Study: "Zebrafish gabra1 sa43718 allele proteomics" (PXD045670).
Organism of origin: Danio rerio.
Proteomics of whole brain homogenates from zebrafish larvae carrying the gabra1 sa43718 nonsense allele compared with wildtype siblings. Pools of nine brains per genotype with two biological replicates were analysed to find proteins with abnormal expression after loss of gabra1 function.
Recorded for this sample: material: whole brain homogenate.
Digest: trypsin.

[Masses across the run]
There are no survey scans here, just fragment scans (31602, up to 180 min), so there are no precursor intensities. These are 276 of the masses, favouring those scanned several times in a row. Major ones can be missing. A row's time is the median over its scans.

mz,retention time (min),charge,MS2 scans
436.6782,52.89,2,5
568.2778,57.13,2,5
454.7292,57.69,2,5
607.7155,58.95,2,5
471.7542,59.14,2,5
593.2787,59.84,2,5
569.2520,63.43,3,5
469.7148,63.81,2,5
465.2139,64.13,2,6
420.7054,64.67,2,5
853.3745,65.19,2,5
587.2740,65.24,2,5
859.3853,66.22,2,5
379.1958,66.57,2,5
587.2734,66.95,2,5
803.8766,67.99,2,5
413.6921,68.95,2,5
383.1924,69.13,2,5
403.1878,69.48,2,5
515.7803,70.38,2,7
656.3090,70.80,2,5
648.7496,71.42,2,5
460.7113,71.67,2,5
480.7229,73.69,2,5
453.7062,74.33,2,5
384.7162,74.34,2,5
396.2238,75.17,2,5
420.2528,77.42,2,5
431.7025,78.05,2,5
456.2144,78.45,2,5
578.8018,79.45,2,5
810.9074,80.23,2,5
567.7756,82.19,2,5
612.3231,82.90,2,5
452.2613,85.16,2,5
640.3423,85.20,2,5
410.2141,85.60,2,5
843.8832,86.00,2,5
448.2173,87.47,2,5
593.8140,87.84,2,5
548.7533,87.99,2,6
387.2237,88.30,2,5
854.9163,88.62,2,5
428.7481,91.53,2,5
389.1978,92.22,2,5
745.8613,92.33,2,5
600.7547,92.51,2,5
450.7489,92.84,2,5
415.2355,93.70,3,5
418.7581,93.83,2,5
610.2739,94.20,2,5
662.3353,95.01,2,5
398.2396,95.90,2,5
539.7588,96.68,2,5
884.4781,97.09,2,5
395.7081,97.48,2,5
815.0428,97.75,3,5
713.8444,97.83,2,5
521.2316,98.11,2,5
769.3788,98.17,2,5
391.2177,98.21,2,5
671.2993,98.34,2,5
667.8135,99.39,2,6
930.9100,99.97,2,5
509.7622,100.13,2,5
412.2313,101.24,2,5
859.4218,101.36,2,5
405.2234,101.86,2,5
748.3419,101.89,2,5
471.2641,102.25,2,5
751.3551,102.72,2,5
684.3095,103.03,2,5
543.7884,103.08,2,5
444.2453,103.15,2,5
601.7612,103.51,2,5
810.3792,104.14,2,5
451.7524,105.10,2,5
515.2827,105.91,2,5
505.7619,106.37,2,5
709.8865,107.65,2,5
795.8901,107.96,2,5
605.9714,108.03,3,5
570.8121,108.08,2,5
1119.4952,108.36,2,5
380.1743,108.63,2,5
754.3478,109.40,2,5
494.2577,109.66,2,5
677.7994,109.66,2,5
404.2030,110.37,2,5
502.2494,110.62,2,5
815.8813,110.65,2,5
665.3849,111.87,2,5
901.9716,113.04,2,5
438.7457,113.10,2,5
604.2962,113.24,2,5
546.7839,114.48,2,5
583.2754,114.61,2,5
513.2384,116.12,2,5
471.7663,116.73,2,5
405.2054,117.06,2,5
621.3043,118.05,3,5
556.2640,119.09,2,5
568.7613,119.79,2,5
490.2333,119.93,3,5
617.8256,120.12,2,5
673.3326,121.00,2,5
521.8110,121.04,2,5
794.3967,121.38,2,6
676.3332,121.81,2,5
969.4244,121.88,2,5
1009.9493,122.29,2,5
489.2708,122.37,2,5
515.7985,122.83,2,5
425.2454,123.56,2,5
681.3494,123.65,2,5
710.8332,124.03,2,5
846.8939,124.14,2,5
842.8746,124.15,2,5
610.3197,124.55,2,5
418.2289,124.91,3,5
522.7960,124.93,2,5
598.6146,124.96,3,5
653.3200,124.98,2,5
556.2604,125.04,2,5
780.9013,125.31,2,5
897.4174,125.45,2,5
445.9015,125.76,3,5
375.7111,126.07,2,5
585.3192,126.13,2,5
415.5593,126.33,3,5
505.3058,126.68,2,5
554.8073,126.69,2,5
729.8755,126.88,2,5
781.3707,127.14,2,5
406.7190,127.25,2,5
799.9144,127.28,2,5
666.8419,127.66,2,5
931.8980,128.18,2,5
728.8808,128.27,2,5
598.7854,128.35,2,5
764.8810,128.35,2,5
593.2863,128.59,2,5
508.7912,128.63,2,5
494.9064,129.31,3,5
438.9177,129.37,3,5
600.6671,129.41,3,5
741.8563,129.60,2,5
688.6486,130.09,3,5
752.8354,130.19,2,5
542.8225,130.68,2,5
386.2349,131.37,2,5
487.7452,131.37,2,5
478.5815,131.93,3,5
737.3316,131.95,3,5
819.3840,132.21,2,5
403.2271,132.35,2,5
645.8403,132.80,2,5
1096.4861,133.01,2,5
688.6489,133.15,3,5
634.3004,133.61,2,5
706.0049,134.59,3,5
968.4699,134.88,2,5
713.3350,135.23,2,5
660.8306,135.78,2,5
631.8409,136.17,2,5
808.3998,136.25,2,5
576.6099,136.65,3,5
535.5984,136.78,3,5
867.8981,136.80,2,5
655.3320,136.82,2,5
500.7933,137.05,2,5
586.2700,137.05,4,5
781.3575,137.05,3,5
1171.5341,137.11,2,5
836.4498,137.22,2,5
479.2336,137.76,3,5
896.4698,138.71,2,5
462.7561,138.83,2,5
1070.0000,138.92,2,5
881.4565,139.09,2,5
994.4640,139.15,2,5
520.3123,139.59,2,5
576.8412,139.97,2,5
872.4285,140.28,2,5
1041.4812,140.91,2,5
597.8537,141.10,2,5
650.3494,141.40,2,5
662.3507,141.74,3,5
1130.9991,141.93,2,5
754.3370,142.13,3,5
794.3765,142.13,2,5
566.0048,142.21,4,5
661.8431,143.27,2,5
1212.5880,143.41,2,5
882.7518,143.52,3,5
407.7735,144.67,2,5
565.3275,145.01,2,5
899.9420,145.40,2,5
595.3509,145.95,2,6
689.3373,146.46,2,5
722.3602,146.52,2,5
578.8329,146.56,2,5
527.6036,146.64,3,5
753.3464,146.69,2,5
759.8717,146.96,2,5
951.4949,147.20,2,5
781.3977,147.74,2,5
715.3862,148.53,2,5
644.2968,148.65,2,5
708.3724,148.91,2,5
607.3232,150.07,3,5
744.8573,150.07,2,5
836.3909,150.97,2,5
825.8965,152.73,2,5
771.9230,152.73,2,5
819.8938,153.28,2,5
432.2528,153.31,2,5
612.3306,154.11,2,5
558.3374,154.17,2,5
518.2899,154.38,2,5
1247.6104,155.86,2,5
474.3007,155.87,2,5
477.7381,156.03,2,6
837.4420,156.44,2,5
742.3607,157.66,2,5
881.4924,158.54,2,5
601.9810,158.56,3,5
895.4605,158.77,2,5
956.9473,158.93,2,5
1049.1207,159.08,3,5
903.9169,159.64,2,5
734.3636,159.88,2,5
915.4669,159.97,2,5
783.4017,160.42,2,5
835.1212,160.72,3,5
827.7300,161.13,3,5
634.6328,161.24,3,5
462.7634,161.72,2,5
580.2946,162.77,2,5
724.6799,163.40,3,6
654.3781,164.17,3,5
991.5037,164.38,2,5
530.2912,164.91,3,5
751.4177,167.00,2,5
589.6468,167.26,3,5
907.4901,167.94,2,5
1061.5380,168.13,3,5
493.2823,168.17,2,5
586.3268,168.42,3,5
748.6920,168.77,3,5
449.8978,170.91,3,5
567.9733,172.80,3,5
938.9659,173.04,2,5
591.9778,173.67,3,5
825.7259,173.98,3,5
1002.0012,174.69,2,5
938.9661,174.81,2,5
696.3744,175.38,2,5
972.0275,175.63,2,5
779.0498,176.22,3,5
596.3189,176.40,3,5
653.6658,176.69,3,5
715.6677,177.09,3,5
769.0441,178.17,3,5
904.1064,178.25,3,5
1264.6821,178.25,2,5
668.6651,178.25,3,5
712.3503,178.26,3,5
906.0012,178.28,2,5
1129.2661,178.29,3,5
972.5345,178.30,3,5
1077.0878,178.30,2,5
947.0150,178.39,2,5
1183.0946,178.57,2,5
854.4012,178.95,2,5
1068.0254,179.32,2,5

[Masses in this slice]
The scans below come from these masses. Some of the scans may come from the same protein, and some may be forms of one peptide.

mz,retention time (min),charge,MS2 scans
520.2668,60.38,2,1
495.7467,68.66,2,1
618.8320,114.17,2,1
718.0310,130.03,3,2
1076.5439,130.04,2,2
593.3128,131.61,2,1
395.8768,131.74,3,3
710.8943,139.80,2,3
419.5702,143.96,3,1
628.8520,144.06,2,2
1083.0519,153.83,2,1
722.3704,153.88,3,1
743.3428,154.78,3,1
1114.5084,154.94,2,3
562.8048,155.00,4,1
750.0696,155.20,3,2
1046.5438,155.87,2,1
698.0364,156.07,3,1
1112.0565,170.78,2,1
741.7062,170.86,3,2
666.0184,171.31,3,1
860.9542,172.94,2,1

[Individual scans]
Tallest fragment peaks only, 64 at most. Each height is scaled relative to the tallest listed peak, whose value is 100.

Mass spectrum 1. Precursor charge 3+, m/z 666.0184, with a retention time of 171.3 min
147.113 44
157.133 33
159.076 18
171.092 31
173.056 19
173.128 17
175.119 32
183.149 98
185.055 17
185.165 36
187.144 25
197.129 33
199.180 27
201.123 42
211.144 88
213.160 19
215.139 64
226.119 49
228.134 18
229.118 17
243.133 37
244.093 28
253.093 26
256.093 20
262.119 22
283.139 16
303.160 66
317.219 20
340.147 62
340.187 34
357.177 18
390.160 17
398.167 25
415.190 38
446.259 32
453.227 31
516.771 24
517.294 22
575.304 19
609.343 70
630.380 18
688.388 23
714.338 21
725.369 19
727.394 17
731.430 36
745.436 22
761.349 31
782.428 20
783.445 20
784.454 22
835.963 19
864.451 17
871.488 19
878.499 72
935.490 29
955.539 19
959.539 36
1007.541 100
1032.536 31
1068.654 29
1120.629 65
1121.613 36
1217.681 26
Peak assignments: 147.113 = y1, 446.259 = y4, 575.304 = y5, 688.388 = y6, 959.539 = y9, 761.349 = b6, 1217.681 = y11-H2O, 609.343 = y11-H2O^2, 243.133 = b4-H2O^2
Best match: M(ox)KQVEELYGTLLELGEK
How sure: probable, 90%
Apparently also in the isolation window: IPLEFTLAEGLK (2+, m/z 665.89): 211.144 = b2, 317.219 = y3, 517.294 = y5, 630.380 = y6, 731.430 = y7, 878.499 = y8, 1007.541 = y9, 1120.629 = y10

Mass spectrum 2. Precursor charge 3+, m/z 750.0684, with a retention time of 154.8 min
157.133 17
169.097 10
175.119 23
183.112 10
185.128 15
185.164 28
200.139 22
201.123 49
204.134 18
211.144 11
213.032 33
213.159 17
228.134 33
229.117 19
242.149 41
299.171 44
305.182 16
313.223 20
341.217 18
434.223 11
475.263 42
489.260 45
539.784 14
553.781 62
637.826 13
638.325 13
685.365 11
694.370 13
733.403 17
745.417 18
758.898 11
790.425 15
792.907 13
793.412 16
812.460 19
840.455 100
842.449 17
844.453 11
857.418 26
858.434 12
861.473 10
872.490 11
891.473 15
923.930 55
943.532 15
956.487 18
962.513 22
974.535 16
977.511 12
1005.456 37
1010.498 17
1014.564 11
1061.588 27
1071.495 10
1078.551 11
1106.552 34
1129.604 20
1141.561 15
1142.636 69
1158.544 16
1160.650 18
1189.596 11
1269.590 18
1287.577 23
Peak assignments: 204.134 = y2, 305.182 = y3, 434.223 = y4, 733.403 = y7, 861.473 = y8, 1142.636 = y11, 840.455 = b8, 977.511 = b9, 489.260 = b9^2, 1106.552 = b10, 553.781 = b10^2, 637.826 = b12^2, 694.370 = b13^2, 685.365 = b13-H2O^2, 792.907 = b15-H2O^2, 842.449 = b16-H2O^2, 812.460 = a8, 242.149 = internal LGA, 638.325 = b12^2+i, 793.412 = b15-H2O^2+i
Best match: RLEAELGAHEPAIQSVLETGK
How sure: probable, 90%

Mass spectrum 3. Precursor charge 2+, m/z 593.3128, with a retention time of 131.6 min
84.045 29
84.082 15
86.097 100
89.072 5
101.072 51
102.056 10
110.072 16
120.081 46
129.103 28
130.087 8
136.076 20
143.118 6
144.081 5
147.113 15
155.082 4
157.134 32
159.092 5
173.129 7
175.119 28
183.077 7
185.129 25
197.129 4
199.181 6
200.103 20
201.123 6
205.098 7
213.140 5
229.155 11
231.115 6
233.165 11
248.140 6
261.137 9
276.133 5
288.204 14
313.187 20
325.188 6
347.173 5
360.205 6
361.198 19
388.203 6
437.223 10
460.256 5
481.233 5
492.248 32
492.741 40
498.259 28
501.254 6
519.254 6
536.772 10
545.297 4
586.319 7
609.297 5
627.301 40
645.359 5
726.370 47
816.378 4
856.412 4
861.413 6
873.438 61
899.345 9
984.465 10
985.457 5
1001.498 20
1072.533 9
Peak assignments: 175.119 = y1, 361.198 = y2, 498.259 = y3, 627.301 = y4, 726.370 = y5, 873.438 = y6, 437.223 = y6^2, 1001.498 = y7, 501.254 = y7^2, 1072.533 = y8, 536.772 = y8^2, 185.129 = b2, 313.187 = b3, 460.256 = b4, 481.233 = y3-NH3, 856.412 = y6-NH3, 984.465 = y7-NH3, 492.248 = y7-H2O^2, 492.741 = y7-NH3^2, 157.134 = a2, 200.103 = internal AQ, 248.140 = internal QF-CO, 276.133 = internal QF, 347.173 = internal AQF, 84.045 = Imm-E-H2O, 86.097 = Imm-L/I, 101.072 = Imm-Q, 102.056 = Imm-E, 110.072 = Imm-H, 120.081 = Imm-F, 159.092 = Imm-W
Best match: LAQFVEHWR
How sure: secure, 99%

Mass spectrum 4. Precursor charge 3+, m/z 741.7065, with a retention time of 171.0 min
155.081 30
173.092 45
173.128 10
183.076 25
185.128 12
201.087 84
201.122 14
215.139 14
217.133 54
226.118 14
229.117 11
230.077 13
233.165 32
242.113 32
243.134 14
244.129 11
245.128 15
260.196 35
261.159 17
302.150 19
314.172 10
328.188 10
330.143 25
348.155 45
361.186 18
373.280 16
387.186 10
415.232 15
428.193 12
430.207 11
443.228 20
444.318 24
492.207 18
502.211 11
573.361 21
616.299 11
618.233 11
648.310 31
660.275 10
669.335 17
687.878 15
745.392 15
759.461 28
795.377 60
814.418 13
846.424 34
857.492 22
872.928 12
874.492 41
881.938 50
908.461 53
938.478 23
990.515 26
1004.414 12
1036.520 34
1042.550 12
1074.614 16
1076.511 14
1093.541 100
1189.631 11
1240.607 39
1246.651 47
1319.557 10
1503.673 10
Peak assignments: 260.196 = y2, 373.280 = y3, 444.318 = y4, 573.361 = y5, 759.461 = y7, 874.492 = y8, 1074.614 = y10, 1189.631 = y11, 1246.651 = y12, 687.878 = y13^2, 745.392 = y14^2, 846.424 = y16^2, 881.938 = y17^2, 938.478 = y18^2, 201.087 = b2, 348.155 = b3, 872.928 = y17-H2O^2, 183.076 = b2-H2O, 330.143 = b3-H2O, 443.228 = b4-H2O, 173.092 = a2, 173.128 = internal SL-CO, 185.128 = internal LA, 201.122 = internal SL, 229.117 = internal LD, 233.165 = internal FL-CO, 244.129 = internal DK, 261.159 = internal FL, 314.172 = internal EAL, 387.186 = internal LASD
Best match: EAFLASDDKGDSLDSVEALIK
How sure: secure, 99%

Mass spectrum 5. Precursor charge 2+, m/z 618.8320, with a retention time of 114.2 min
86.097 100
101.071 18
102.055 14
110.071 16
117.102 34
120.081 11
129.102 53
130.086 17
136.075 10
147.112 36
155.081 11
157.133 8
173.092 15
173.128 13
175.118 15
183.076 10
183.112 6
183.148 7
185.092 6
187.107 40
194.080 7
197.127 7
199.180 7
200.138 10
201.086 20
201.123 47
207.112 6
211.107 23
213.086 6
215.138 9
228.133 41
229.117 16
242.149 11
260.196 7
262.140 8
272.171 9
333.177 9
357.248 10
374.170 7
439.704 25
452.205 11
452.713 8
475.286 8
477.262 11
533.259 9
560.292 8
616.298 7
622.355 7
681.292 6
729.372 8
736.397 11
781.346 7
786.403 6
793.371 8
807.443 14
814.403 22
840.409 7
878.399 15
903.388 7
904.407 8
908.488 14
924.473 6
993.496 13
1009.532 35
Peak assignments: 147.112 = y1, 260.196 = y2, 475.286 = y4, 622.355 = y5, 736.397 = y6, 807.443 = y7, 908.488 = y8, 1009.532 = y9, 228.133 = b2, 129.102 = y1-H2O, 130.086 = y1-NH3, 560.292 = y10-H2O^2, 211.107 = b2-NH3, 200.138 = a2, 86.097 = Imm-L/I, 101.071 = Imm-Q, 120.081 = Imm-F
Best match: VQTTANFNTIK
How sure: secure, 99%

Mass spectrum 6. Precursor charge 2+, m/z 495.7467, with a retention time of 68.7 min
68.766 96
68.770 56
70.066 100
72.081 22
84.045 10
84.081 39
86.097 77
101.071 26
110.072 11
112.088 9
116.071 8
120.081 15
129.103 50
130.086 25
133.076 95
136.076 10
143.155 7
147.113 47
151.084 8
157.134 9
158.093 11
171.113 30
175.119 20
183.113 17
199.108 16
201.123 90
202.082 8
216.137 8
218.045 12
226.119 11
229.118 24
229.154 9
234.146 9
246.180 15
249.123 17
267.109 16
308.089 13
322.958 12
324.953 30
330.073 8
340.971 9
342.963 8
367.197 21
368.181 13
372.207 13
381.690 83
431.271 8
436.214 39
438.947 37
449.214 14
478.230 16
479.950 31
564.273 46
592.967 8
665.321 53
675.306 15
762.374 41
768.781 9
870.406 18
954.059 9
Peak assignments: 175.119 = y1, 436.214 = y4, 564.273 = y5, 665.321 = y6, 762.374 = y7, 381.690 = y7^2, 229.118 = b2, 158.093 = y1-NH3, 201.123 = a2, 70.066 = Imm-P, 84.045 = Imm-Q-NH3, 86.097 = Imm-L/I, 101.071 = Imm-Q, 112.088 = Imm-R-NH3
Best match: LDPTQSSSR
How sure: secure, 99%

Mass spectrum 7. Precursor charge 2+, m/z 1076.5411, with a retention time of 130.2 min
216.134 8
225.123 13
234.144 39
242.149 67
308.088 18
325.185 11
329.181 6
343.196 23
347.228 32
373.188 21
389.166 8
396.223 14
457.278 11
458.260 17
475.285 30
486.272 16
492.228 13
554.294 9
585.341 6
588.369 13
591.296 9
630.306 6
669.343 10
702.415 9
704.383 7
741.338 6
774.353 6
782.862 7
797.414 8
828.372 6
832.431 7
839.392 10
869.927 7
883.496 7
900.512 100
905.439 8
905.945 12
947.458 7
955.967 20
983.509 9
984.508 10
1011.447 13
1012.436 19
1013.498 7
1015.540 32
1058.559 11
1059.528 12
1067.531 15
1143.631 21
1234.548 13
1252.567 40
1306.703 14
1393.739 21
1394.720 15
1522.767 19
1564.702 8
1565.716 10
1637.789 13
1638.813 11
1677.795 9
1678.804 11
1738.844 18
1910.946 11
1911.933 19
Peak assignments: 234.144 = y2, 347.228 = y3, 475.285 = y4, 588.369 = y5, 702.415 = y6, 900.512 = y8, 1015.540 = y9, 1143.631 = y10, 1306.703 = y11, 1393.739 = y12, 1522.767 = y13, 1637.789 = y14, 1738.844 = y15, 869.927 = y15^2, 905.439 = y16^2, 1910.946 = y17, 955.967 = y17^2, 242.149 = b2, 343.196 = b3, 630.306 = b6, 1252.567 = b11, 1564.702 = b14, 782.862 = b14^2, 1677.795 = b15, 839.392 = b15^2, 216.134 = y2-H2O, 457.278 = y4-H2O, 458.260 = y4-NH3, 883.496 = y8-NH3, 947.458 = y17-NH3^2, 225.123 = b2-NH3, 325.185 = b3-H2O, 396.223 = b4-H2O, 741.338 = b7-H2O, 828.372 = b8-H2O, 1234.548 = b11-H2O, 774.353 = b14-NH3^2, 1067.531 = p-H2O^2, 329.181 = internal TNI, 389.166 = internal TATD, 554.294 = internal PTNIQ, 905.945 = y16^2+i, 1565.716 = b14+i, 1678.804 = b15+i, 1911.933 = y17+i
Best match: LQTATDESYKDPTNIQLSK
How sure: secure, 99%

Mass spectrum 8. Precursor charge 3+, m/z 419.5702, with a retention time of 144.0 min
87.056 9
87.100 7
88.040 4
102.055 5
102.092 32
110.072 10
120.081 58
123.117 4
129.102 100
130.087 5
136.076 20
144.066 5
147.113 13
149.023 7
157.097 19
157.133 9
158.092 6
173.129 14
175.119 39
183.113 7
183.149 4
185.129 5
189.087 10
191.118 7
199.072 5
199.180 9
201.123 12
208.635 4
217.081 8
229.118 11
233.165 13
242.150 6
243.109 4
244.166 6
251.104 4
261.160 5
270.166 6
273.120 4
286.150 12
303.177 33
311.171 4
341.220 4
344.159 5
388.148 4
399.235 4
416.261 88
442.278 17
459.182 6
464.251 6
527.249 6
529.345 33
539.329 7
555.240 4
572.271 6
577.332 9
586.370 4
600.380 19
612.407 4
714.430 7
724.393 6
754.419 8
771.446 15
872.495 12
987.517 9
Peak assignments: 175.119 = y1, 303.177 = y2, 416.261 = y3, 208.635 = y3^2, 529.345 = y4, 600.380 = y5, 714.430 = y6, 771.446 = y7, 872.495 = y8, 987.517 = y9, 157.097 = b2, 158.092 = y1-NH3, 286.150 = y2-NH3, 399.235 = y3-NH3, 754.419 = y7-NH3, 129.102 = a2, 157.133 = internal AL-CO, 185.129 = internal AL, 189.087 = internal DT-CO, 199.072 = internal DT-H2O, 201.123 = internal ID-CO, 217.081 = internal DT, 229.118 = internal ID, 242.150 = internal IQ, 243.109 = internal GNA, 273.120 = internal TGN, 344.159 = internal TGNA, 388.148 = internal DTGN, 87.056 = Imm-N, 88.040 = Imm-D
Best match: GVIDTGNALIQR
How sure: secure, 99%

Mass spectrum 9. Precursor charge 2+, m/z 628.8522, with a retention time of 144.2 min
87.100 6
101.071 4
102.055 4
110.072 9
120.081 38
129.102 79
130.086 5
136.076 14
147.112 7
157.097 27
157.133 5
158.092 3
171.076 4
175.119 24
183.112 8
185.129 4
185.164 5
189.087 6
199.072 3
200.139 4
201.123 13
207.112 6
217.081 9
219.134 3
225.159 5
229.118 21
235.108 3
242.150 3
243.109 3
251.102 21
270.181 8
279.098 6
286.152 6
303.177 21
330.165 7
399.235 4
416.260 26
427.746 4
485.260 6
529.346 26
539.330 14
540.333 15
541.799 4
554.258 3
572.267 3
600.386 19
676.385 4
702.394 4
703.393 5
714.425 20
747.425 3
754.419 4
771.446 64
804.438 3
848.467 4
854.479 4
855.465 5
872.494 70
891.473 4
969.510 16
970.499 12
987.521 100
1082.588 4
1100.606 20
Same neutral mass as scan 8, in a different charge state and at about the same time. The peaks in common include that scan's y2, y3, y4, y5, y6, y7, y8 and y9.
Peak assignments: 175.119 = y1, 303.177 = y2, 416.260 = y3, 529.346 = y4, 600.386 = y5, 714.425 = y6, 771.446 = y7, 872.494 = y8, 987.521 = y9, 1100.606 = y10, 157.097 = b2, 270.181 = b3, 1082.588 = b11, 158.092 = y1-NH3, 286.152 = y2-NH3, 399.235 = y3-NH3, 754.419 = y7-NH3, 854.479 = y8-H2O, 855.465 = y8-NH3, 427.746 = y8-H2O^2, 969.510 = y9-H2O, 970.499 = y9-NH3, 485.260 = y9-H2O^2, 541.799 = y10-H2O^2, 129.102 = a2, 157.133 = internal AL-CO, 185.129 = internal AL, 189.087 = internal DT-CO, 199.072 = internal DT-H2O, 201.123 = internal ID-CO, 217.081 = internal DT, 229.118 = internal ID, 242.150 = internal IQ, 243.109 = internal GNA, 330.165 = internal IDT, 101.071 = Imm-Q
Best match: GVIDTGNALIQR
How sure: secure, 99%

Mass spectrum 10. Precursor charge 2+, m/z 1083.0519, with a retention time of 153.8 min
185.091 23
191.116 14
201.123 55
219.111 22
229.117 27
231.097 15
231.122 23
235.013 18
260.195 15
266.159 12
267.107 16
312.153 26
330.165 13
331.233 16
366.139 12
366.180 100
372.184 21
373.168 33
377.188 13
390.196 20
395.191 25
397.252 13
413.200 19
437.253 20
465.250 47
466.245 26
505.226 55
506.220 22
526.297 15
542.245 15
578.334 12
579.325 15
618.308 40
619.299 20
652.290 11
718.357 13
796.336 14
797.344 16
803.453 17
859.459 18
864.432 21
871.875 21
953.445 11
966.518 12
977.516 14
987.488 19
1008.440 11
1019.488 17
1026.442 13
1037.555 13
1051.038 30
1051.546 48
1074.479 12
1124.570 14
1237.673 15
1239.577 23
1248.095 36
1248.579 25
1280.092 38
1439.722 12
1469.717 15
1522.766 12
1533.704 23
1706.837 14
Peak assignments: 260.195 = y2, 331.233 = y3, 803.453 = y8, 966.518 = y9, 1037.555 = y10, 1124.570 = y11, 1237.673 = y12, 1439.722 = y14, 266.159 = b2, 466.245 = b4, 579.325 = b5, 797.344 = b15^2, 953.445 = b18^2, 1522.766 = y15-CH4SO, 377.188 = b3-H2O, 1051.038 = p-CH4SO^2, 1051.546 = p-CH4SO^2+i
Best match: KHEALM(ox)SDLSAYGSSIQALK
How sure: probable, 90%

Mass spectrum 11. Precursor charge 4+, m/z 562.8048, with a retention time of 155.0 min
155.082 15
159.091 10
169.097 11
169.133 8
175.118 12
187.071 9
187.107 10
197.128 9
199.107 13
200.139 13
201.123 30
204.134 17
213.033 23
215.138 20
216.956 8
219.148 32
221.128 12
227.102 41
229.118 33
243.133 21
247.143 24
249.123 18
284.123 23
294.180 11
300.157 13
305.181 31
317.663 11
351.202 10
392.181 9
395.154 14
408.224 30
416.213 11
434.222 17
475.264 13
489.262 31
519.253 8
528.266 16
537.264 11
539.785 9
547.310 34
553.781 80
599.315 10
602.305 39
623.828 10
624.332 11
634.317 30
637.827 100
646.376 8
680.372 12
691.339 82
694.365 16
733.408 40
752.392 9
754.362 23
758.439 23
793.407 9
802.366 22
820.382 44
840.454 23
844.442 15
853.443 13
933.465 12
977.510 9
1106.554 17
Same neutral mass as scan 2, at another charge and at about the same time. The peaks in common include scan 2's b10, b10^2, b12^2, b13^2, y2, y3, y4 and y7.
Peak assignments: 204.134 = y2, 305.181 = y3, 434.222 = y4, 547.310 = y5, 646.376 = y6, 733.408 = y7, 599.315 = b5, 300.157 = b5^2, 840.454 = b8, 977.510 = b9, 489.262 = b9^2, 1106.554 = b10, 553.781 = b10^2, 602.305 = b11^2, 637.827 = b12^2, 694.365 = b13^2, 187.107 = y2-NH3, 416.213 = y4-H2O, 844.442 = y8-NH3, 752.392 = b7-NH3, 793.407 = b15-NH3^2, 169.097 = internal PA, 199.107 = internal EP-CO, 215.138 = internal LE-CO, 227.102 = internal EP, 243.133 = internal LE
Best match: RLEAELGAHEPAIQSVLETGK
How sure: secure, 99%

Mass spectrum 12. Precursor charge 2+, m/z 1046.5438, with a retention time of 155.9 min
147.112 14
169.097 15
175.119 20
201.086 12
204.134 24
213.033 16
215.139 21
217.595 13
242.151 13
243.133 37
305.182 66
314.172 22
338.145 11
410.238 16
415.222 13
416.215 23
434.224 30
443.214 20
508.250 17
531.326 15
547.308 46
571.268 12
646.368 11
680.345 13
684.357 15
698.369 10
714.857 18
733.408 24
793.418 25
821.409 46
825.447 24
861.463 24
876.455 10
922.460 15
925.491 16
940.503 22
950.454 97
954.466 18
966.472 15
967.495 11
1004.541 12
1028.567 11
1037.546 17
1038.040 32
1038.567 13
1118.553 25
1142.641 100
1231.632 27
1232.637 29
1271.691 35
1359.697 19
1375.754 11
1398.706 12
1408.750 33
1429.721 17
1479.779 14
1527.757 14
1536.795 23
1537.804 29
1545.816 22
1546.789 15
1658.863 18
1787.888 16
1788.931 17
Relative to scan 2, this peptide measures about 156.11 Da lighter. The peaks in common include that scan's y2, y3, y4, y7, y8 and y11. Moved by the same mass: scan 2's b8 to 684.357 (b7 here), b9 to 821.409 (b8 here), b10 to 950.454 (b9 here).
Peak assignments: 147.112 = y1, 204.134 = y2, 305.182 = y3, 434.224 = y4, 547.308 = y5, 646.368 = y6, 733.408 = y7, 861.463 = y8, 1142.641 = y11, 1271.691 = y12, 1408.750 = y13, 1479.779 = y14, 1536.795 = y15, 825.447 = y16^2, 925.491 = y18^2, 243.133 = b2, 314.172 = b3, 443.214 = b4, 684.357 = b7, 821.409 = b8, 950.454 = b9, 1118.553 = b11, 1231.632 = b12, 1359.697 = b13, 680.345 = b13^2, 1545.816 = b15, 1658.863 = b16, 1787.888 = b17, 416.215 = y4-H2O, 1028.567 = y10-NH3, 1429.721 = b14-NH3, 714.857 = b14-H2O^2, 1527.757 = b15-H2O, 215.139 = a2, 415.222 = a4, 793.418 = a8, 922.460 = a9, 1037.546 = p-H2O^2, 1038.040 = p-NH3^2, 169.097 = internal PA, 201.086 = internal EA, 242.151 = internal IQ, 338.145 = internal AHE, 410.238 = internal PAIQ, 1232.637 = b12+i, 1537.804 = y15+i
Best match: LEAELGAHEPAIQSVLETGK
How sure: probable, 90%

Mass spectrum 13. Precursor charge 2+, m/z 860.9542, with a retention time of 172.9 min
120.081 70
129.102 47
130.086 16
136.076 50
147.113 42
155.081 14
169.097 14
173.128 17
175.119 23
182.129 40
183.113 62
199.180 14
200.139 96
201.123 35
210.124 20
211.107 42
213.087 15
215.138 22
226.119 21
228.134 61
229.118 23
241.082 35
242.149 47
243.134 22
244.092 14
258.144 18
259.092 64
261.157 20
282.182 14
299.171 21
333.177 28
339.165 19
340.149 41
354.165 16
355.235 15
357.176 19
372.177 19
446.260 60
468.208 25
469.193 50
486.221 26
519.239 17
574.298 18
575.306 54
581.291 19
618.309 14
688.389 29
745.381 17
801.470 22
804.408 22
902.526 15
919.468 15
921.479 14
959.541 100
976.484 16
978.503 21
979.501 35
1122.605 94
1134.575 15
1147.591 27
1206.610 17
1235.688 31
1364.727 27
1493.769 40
Against scan 1, the neutral mass is about 275.14 Da lighter. Recurring here: scan 1's y1, y4, y5, y6 and y9. Moved by the same mass: that scan's b6 to 486.221 (b4 here).
Peak assignments: 147.113 = y1, 333.177 = y3, 446.260 = y4, 575.306 = y5, 688.389 = y6, 801.470 = y7, 902.526 = y8, 959.541 = y9, 1122.605 = y10, 1235.688 = y11, 1364.727 = y12, 1493.769 = y13, 228.134 = b2, 357.176 = b3, 486.221 = b4, 129.102 = y1-H2O, 130.086 = y1-NH3, 258.144 = y2-H2O, 210.124 = b2-H2O, 211.107 = b2-NH3, 339.165 = b3-H2O, 340.149 = b3-NH3, 468.208 = b4-H2O, 469.193 = b4-NH3, 581.291 = b5-H2O, 200.139 = a2, 201.123 = internal VE-CO, 215.138 = internal TL, 229.118 = internal VE, 241.082 = internal EE-H2O, 243.134 = internal EL, 259.092 = internal EE, 354.165 = internal EEL-H2O, 372.177 = internal EEL, 136.076 = Imm-Y
Best match: QVEELYGTLLELGEK
How sure: secure, 99%
Apparently also in the isolation window: AVGHINDTLGPAIIASEISVVDQEK (3+, m/z 859.46): 519.239 = y4, 618.309 = y5, 804.408 = y7, 921.479 = b9, 978.503 = b10

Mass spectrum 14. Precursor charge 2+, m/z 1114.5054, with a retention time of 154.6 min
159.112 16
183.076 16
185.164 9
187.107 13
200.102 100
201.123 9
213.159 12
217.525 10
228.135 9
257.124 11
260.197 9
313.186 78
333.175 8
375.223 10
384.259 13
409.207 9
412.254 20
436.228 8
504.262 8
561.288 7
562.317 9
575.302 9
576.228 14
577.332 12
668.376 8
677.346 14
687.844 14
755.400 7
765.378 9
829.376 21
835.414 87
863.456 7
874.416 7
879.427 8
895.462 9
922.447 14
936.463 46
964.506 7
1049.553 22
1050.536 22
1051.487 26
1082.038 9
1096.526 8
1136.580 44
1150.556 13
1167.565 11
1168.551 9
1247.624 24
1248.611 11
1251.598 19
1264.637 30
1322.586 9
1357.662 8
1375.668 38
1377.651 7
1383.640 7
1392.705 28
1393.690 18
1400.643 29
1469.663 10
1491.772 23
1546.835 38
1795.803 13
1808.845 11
Peak assignments: 562.317 = y5, 677.346 = y6, 1096.526 = y10, 1167.565 = y11, 201.123 = a2
Best match: DLNGQADSLM(ox)ASNAFDTSQVK
How sure: probable, 90%

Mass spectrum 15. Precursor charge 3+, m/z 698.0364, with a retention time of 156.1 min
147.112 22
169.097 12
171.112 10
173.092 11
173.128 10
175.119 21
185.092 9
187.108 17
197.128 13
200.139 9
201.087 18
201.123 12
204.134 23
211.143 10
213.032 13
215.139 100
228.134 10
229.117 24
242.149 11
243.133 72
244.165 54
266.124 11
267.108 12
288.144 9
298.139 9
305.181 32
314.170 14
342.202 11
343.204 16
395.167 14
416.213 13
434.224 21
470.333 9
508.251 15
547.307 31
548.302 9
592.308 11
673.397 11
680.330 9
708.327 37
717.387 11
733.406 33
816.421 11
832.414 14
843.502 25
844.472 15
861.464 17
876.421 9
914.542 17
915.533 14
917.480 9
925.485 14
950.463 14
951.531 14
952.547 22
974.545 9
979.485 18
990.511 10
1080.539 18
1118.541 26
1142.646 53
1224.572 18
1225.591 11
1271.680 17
The same neutral mass as scan 12, at another charge and at about the same time. The peaks in common include scan 12's y3, y4, y5, y7, y8, y11, y12 and y18^2.
Peak assignments: 147.112 = y1, 204.134 = y2, 305.181 = y3, 434.224 = y4, 547.307 = y5, 733.406 = y7, 861.464 = y8, 974.545 = y9, 1142.646 = y11, 1271.680 = y12, 925.485 = y18^2, 243.133 = b2, 314.170 = b3, 950.463 = b9, 1118.541 = b11, 187.108 = y2-NH3, 416.213 = y4-H2O, 215.139 = a2, 169.097 = internal PA, 171.112 = internal LG, 173.092 = internal EA-CO, 201.087 = internal EA, 242.149 = internal IQ, 266.124 = internal GAH, 267.108 = internal HE, 298.139 = internal EPA, 342.202 = internal VLE, 395.167 = internal GAHE
Best match: LEAELGAHEPAIQSVLETGK
How sure: secure, 99%

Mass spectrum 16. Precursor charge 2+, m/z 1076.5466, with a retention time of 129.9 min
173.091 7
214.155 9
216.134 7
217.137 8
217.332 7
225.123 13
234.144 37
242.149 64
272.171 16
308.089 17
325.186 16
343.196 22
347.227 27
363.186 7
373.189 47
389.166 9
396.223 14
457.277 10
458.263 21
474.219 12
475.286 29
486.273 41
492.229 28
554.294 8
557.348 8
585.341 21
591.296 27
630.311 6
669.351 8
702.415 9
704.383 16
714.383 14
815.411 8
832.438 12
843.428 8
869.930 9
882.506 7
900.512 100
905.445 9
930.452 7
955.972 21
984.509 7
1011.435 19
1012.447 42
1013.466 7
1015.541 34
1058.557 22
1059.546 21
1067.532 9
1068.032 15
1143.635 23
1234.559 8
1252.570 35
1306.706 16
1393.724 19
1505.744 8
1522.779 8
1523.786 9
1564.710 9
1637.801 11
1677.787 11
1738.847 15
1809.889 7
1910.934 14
Same precursor as scan 7 and at about the same time. Shared peaks include that scan's y12, y13, y14, y15, y15^2, y16^2, y17 and y17^2.
Peak assignments: 234.144 = y2, 347.227 = y3, 475.286 = y4, 702.415 = y6, 900.512 = y8, 1015.541 = y9, 1143.635 = y10, 1306.706 = y11, 1393.724 = y12, 1522.779 = y13, 1637.801 = y14, 1738.847 = y15, 869.930 = y15^2, 1809.889 = y16, 905.445 = y16^2, 1910.934 = y17, 955.972 = y17^2, 242.149 = b2, 343.196 = b3, 630.311 = b6, 1252.570 = b11, 1564.710 = b14, 1677.787 = b15, 216.134 = y2-H2O, 457.277 = y4-H2O, 458.263 = y4-NH3, 882.506 = y8-H2O, 1505.744 = y13-NH3, 225.123 = b2-NH3, 325.186 = b3-H2O, 396.223 = b4-H2O, 1234.559 = b11-H2O, 214.155 = a2, 1067.532 = p-H2O^2, 1068.032 = p-NH3^2, 173.091 = internal TA, 389.166 = internal TATD, 554.294 = internal PTNIQ, 1523.786 = y13+i
Best match: LQTATDESYKDPTNIQLSK
How sure: secure, 99%

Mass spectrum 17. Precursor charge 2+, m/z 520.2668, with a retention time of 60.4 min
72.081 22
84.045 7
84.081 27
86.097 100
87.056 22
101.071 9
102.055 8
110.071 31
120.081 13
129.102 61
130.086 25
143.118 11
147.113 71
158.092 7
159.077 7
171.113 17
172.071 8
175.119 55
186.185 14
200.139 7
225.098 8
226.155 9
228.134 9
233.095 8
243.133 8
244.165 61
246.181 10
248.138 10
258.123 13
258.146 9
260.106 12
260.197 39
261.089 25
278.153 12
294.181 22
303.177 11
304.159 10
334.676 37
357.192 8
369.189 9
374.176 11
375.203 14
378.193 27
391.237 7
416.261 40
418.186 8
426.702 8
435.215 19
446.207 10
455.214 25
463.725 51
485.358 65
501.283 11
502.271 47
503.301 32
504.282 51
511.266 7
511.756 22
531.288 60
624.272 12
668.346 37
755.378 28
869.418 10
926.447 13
Peak assignments: 175.119 = y1, 303.177 = y2, 416.261 = y3, 531.288 = y4, 668.346 = y5, 334.676 = y5^2, 755.378 = y6, 378.193 = y6^2, 869.418 = y7, 435.215 = y7^2, 926.447 = y8, 463.725 = y8^2, 171.113 = b2, 624.272 = b6, 158.092 = y1-NH3, 426.702 = y7-NH3^2, 455.214 = y8-NH3^2, 143.118 = a2, 511.266 = p-H2O^2, 511.756 = p-NH3^2, 172.071 = internal GN, 225.098 = internal SH, 84.045 = Imm-Q-NH3, 86.097 = Imm-L/I, 87.056 = Imm-N, 101.071 = Imm-Q, 110.071 = Imm-H
Best match: LGNSHDLQR
How sure: secure, 99%

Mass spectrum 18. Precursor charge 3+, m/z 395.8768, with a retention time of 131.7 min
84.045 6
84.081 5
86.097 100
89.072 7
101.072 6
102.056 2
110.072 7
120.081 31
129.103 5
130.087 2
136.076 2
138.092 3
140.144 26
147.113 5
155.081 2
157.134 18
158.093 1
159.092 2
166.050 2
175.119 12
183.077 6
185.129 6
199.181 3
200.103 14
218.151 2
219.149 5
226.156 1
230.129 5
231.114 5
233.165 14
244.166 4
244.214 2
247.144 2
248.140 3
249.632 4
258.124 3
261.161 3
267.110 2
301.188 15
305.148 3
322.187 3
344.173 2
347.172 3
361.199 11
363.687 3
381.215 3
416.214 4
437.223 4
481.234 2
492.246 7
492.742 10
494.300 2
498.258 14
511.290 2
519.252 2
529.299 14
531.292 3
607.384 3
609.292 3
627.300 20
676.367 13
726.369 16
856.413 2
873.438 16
The same neutral mass as scan 3, at another charge and at about the same time. The peaks in common include that scan's b2, y1, y2, y3, y4, y5, y6 and y6^2.
Peak assignments: 175.119 = y1, 361.199 = y2, 498.258 = y3, 249.632 = y3^2, 627.300 = y4, 726.369 = y5, 363.687 = y5^2, 873.438 = y6, 437.223 = y6^2, 185.129 = b2, 158.093 = y1-NH3, 344.173 = y2-NH3, 481.234 = y3-NH3, 609.292 = y4-H2O, 305.148 = y4-H2O^2, 856.413 = y6-NH3, 492.246 = y7-H2O^2, 492.742 = y7-NH3^2, 157.134 = a2, 200.103 = internal AQ, 219.149 = internal FV-CO, 247.144 = internal FV, 267.110 = internal EH, 347.172 = internal AQF, 84.045 = Imm-E-H2O, 86.097 = Imm-L/I, 101.072 = Imm-Q, 102.056 = Imm-E, 110.072 = Imm-H, 120.081 = Imm-F, 159.092 = Imm-W
Best match: LAQFVEHWR
How sure: secure, 99%

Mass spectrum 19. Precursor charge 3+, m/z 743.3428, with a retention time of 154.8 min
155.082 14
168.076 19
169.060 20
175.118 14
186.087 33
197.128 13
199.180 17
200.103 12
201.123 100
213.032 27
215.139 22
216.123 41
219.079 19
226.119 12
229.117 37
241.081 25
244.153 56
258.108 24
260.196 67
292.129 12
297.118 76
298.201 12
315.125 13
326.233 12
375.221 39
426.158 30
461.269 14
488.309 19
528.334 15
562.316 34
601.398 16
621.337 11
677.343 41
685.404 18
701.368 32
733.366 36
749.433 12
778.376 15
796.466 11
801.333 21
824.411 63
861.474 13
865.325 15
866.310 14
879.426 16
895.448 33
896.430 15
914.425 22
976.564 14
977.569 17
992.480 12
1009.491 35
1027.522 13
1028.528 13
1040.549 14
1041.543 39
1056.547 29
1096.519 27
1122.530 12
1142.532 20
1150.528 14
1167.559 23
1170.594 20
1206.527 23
The same neutral mass as scan 14, in a different charge state and at about the same time. The peaks in common include scan 14's y5, y6, y10 and y11.
Peak assignments: 461.269 = y4, 562.316 = y5, 677.343 = y6, 824.411 = y7, 895.448 = y8, 1009.491 = y9, 1096.519 = y10, 1167.559 = y11, 229.117 = b2, 801.333 = b8, 1150.528 = y11-NH3, 201.123 = a2
Best match: DLNGQADSLM(ox)ASNAFDTSQVK
How sure: secure, 99%

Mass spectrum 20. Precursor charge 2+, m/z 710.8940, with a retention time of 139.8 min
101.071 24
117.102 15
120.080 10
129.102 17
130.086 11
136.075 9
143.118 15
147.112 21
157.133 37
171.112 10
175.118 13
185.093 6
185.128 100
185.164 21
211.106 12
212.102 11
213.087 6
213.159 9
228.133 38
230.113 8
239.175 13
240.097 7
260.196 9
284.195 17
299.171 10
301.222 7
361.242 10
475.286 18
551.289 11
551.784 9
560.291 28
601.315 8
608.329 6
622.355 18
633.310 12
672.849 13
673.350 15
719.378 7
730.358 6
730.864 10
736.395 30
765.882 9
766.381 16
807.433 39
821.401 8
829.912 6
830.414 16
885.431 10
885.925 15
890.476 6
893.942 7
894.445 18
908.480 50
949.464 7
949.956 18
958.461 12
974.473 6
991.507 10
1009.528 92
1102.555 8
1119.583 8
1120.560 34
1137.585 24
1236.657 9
Compared with scan 5, this peptide measures about 184.12 Da heavier. Shared peaks include that scan's y1, y2, y4, y5, y6, y7, y8 and y9.
Peak assignments: 147.112 = y1, 260.196 = y2, 361.242 = y3, 475.286 = y4, 622.355 = y5, 736.395 = y6, 807.433 = y7, 908.480 = y8, 1009.528 = y9, 1137.585 = y10, 1236.657 = y11, 185.128 = b2, 284.195 = b3, 129.102 = y1-H2O, 130.086 = y1-NH3, 890.476 = y8-H2O, 1119.583 = y10-H2O, 1120.560 = y10-NH3, 560.291 = y10-H2O^2, 157.133 = a2, 143.118 = internal AV-CO, 171.112 = internal AV, 212.102 = internal QT-H2O, 228.133 = internal VQ, 230.113 = internal QT, 299.171 = internal AVQ, 101.071 = Imm-Q, 120.080 = Imm-F
Best match: LAVQTTANFNTIK
How sure: secure, 99%

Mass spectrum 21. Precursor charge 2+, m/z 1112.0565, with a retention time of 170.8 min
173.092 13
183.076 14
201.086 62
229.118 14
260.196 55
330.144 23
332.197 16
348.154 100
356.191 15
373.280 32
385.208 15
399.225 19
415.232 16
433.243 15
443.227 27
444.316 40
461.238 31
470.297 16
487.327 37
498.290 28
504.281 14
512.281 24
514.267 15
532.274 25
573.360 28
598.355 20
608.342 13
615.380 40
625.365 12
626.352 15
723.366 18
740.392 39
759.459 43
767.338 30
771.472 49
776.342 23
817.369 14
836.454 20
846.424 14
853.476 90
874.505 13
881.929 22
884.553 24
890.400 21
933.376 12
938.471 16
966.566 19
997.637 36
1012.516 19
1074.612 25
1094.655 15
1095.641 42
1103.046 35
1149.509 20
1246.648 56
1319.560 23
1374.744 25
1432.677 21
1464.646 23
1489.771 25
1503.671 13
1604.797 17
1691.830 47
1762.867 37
The same neutral mass as scan 4, at another charge and at about the same time. The peaks in common include that scan's y3, y4, y5, y7, y12, y16^2, y17^2 and y18^2.
Peak assignments: 260.196 = y2, 373.280 = y3, 444.316 = y4, 573.360 = y5, 759.459 = y7, 1246.648 = y12, 1374.744 = y13, 1489.771 = y14, 1604.797 = y15, 1691.830 = y16, 846.424 = y16^2, 1762.867 = y17, 881.929 = y17^2, 938.471 = y18^2, 201.086 = b2, 348.154 = b3, 461.238 = b4, 532.274 = b5, 1149.509 = b11, 1464.646 = b14, 776.342 = b15^2, 890.400 = b17^2, 183.076 = b2-H2O, 330.144 = b3-H2O, 443.227 = b4-H2O, 514.267 = b5-H2O, 767.338 = b15-H2O^2, 817.369 = b16-NH3^2, 173.092 = a2, 433.243 = a4, 504.281 = a5, 1103.046 = p-H2O^2, 229.118 = internal LD, 332.197 = internal AFL
Best match: EAFLASDDKGDSLDSVEALIK
How sure: secure, 99%

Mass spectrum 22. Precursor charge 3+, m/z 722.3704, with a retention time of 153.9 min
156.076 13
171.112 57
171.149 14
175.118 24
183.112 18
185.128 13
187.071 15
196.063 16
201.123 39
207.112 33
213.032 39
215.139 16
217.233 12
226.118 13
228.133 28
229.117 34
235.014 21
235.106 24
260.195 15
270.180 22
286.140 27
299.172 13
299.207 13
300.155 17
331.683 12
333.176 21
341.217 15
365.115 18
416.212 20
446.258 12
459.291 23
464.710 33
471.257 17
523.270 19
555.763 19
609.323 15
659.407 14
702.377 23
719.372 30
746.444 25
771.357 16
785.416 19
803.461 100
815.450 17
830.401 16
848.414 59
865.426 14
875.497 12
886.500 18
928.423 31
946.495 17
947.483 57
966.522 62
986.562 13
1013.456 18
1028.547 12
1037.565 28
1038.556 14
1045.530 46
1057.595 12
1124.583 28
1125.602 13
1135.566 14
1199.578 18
Same neutral mass as scan 10, in a different charge state and at about the same time. The peaks in common include that scan's y2, y8, y9, y10 and y11.
Peak assignments: 260.195 = y2, 459.291 = y4, 659.407 = y6, 746.444 = y7, 803.461 = y8, 966.522 = y9, 1037.565 = y10, 1124.583 = y11, 928.423 = b8, 464.710 = b8^2, 1199.578 = b11, 555.763 = b10-H2O^2, 1135.566 = b11-CH4SO, 416.212 = internal SSIQ
Best match: KHEALM(ox)SDLSAYGSSIQALK
How sure: probable, 90%

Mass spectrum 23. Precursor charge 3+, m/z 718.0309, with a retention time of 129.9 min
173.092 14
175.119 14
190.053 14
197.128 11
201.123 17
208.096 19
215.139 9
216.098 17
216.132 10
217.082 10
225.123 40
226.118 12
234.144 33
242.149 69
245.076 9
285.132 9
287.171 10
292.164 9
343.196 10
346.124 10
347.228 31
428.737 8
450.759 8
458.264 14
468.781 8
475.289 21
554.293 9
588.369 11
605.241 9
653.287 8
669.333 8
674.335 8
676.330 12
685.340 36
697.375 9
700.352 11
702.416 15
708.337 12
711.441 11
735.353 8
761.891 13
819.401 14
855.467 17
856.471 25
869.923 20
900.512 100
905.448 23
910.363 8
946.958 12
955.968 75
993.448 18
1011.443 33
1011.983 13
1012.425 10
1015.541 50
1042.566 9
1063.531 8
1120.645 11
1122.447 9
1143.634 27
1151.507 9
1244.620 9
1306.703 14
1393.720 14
The same neutral mass as scan 7, at another charge and at about the same time. The peaks in common include that scan's y8, y9, y10, y11, y12, y15^2, y16^2 and y17^2.
Peak assignments: 234.144 = y2, 347.228 = y3, 475.289 = y4, 588.369 = y5, 702.416 = y6, 900.512 = y8, 450.759 = y8^2, 1015.541 = y9, 1143.634 = y10, 1306.703 = y11, 1393.720 = y12, 697.375 = y12^2, 761.891 = y13^2, 819.401 = y14^2, 869.923 = y15^2, 905.448 = y16^2, 955.968 = y17^2, 242.149 = b2, 343.196 = b3, 216.132 = y2-H2O, 458.264 = y4-NH3, 946.958 = y17-H2O^2, 225.123 = b2-NH3, 173.092 = internal TA, 201.123 = internal LS, 216.098 = internal TN, 217.082 = internal TD, 245.076 = internal DE, 292.164 = internal YK, 346.124 = internal TDE, 554.293 = internal PTNIQ
Best match: LQTATDESYKDPTNIQLSK
How sure: secure, 99%

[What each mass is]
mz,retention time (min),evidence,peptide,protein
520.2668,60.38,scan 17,LGNSHDLQR,sptan1
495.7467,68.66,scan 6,LDPTQSSSR,sptan1
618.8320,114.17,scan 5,VQTTANFNTIK,sptan1
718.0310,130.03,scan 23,LQTATDESYKDPTNIQLSK,sptan1
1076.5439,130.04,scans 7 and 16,LQTATDESYKDPTNIQLSK,sptan1
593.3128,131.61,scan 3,LAQFVEHWR,sptan1
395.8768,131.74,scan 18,LAQFVEHWR,sptan1
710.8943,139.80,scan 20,LAVQTTANFNTIK,sptan1
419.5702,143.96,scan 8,GVIDTGNALIQR,sptan1
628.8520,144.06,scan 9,GVIDTGNALIQR,sptan1
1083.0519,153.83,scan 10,KHEALM(ox)SDLSAYGSSIQALK,sptan1
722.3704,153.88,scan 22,KHEALM(ox)SDLSAYGSSIQALK,sptan1
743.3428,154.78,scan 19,DLNGQADSLM(ox)ASNAFDTSQVK,sptan1
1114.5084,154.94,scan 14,DLNGQADSLM(ox)ASNAFDTSQVK,sptan1
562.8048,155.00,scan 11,RLEAELGAHEPAIQSVLETGK,sptan1
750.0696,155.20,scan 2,RLEAELGAHEPAIQSVLETGK,sptan1
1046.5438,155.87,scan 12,LEAELGAHEPAIQSVLETGK,sptan1
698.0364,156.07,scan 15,LEAELGAHEPAIQSVLETGK,sptan1
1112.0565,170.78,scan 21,EAFLASDDKGDSLDSVEALIK,sptan1
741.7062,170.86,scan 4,EAFLASDDKGDSLDSVEALIK,sptan1
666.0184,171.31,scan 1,M(ox)KQVEELYGTLLELGEK,sptan1
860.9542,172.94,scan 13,QVEELYGTLLELGEK,sptan1

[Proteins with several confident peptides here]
- Scans 1, 2, 3, 4, 5, 6, 7, 8, 9, 10, 11, 12, 13, 14, 15, 16, 17, 18, 19, 20, 21, 22 and 23: 14 peptides of Spectrin alpha chain, non-erythrocytic 1 (sptan1, A0A8M9PQF2). These scans cover residues 931-950, 1024-1032, 1066-1082, 1200-1212, 1338-1346, 1468-1488, 1574-1592, 1616-1627, 1724-1744, 1816-1836 and 1853-1861 of its 2501 residues.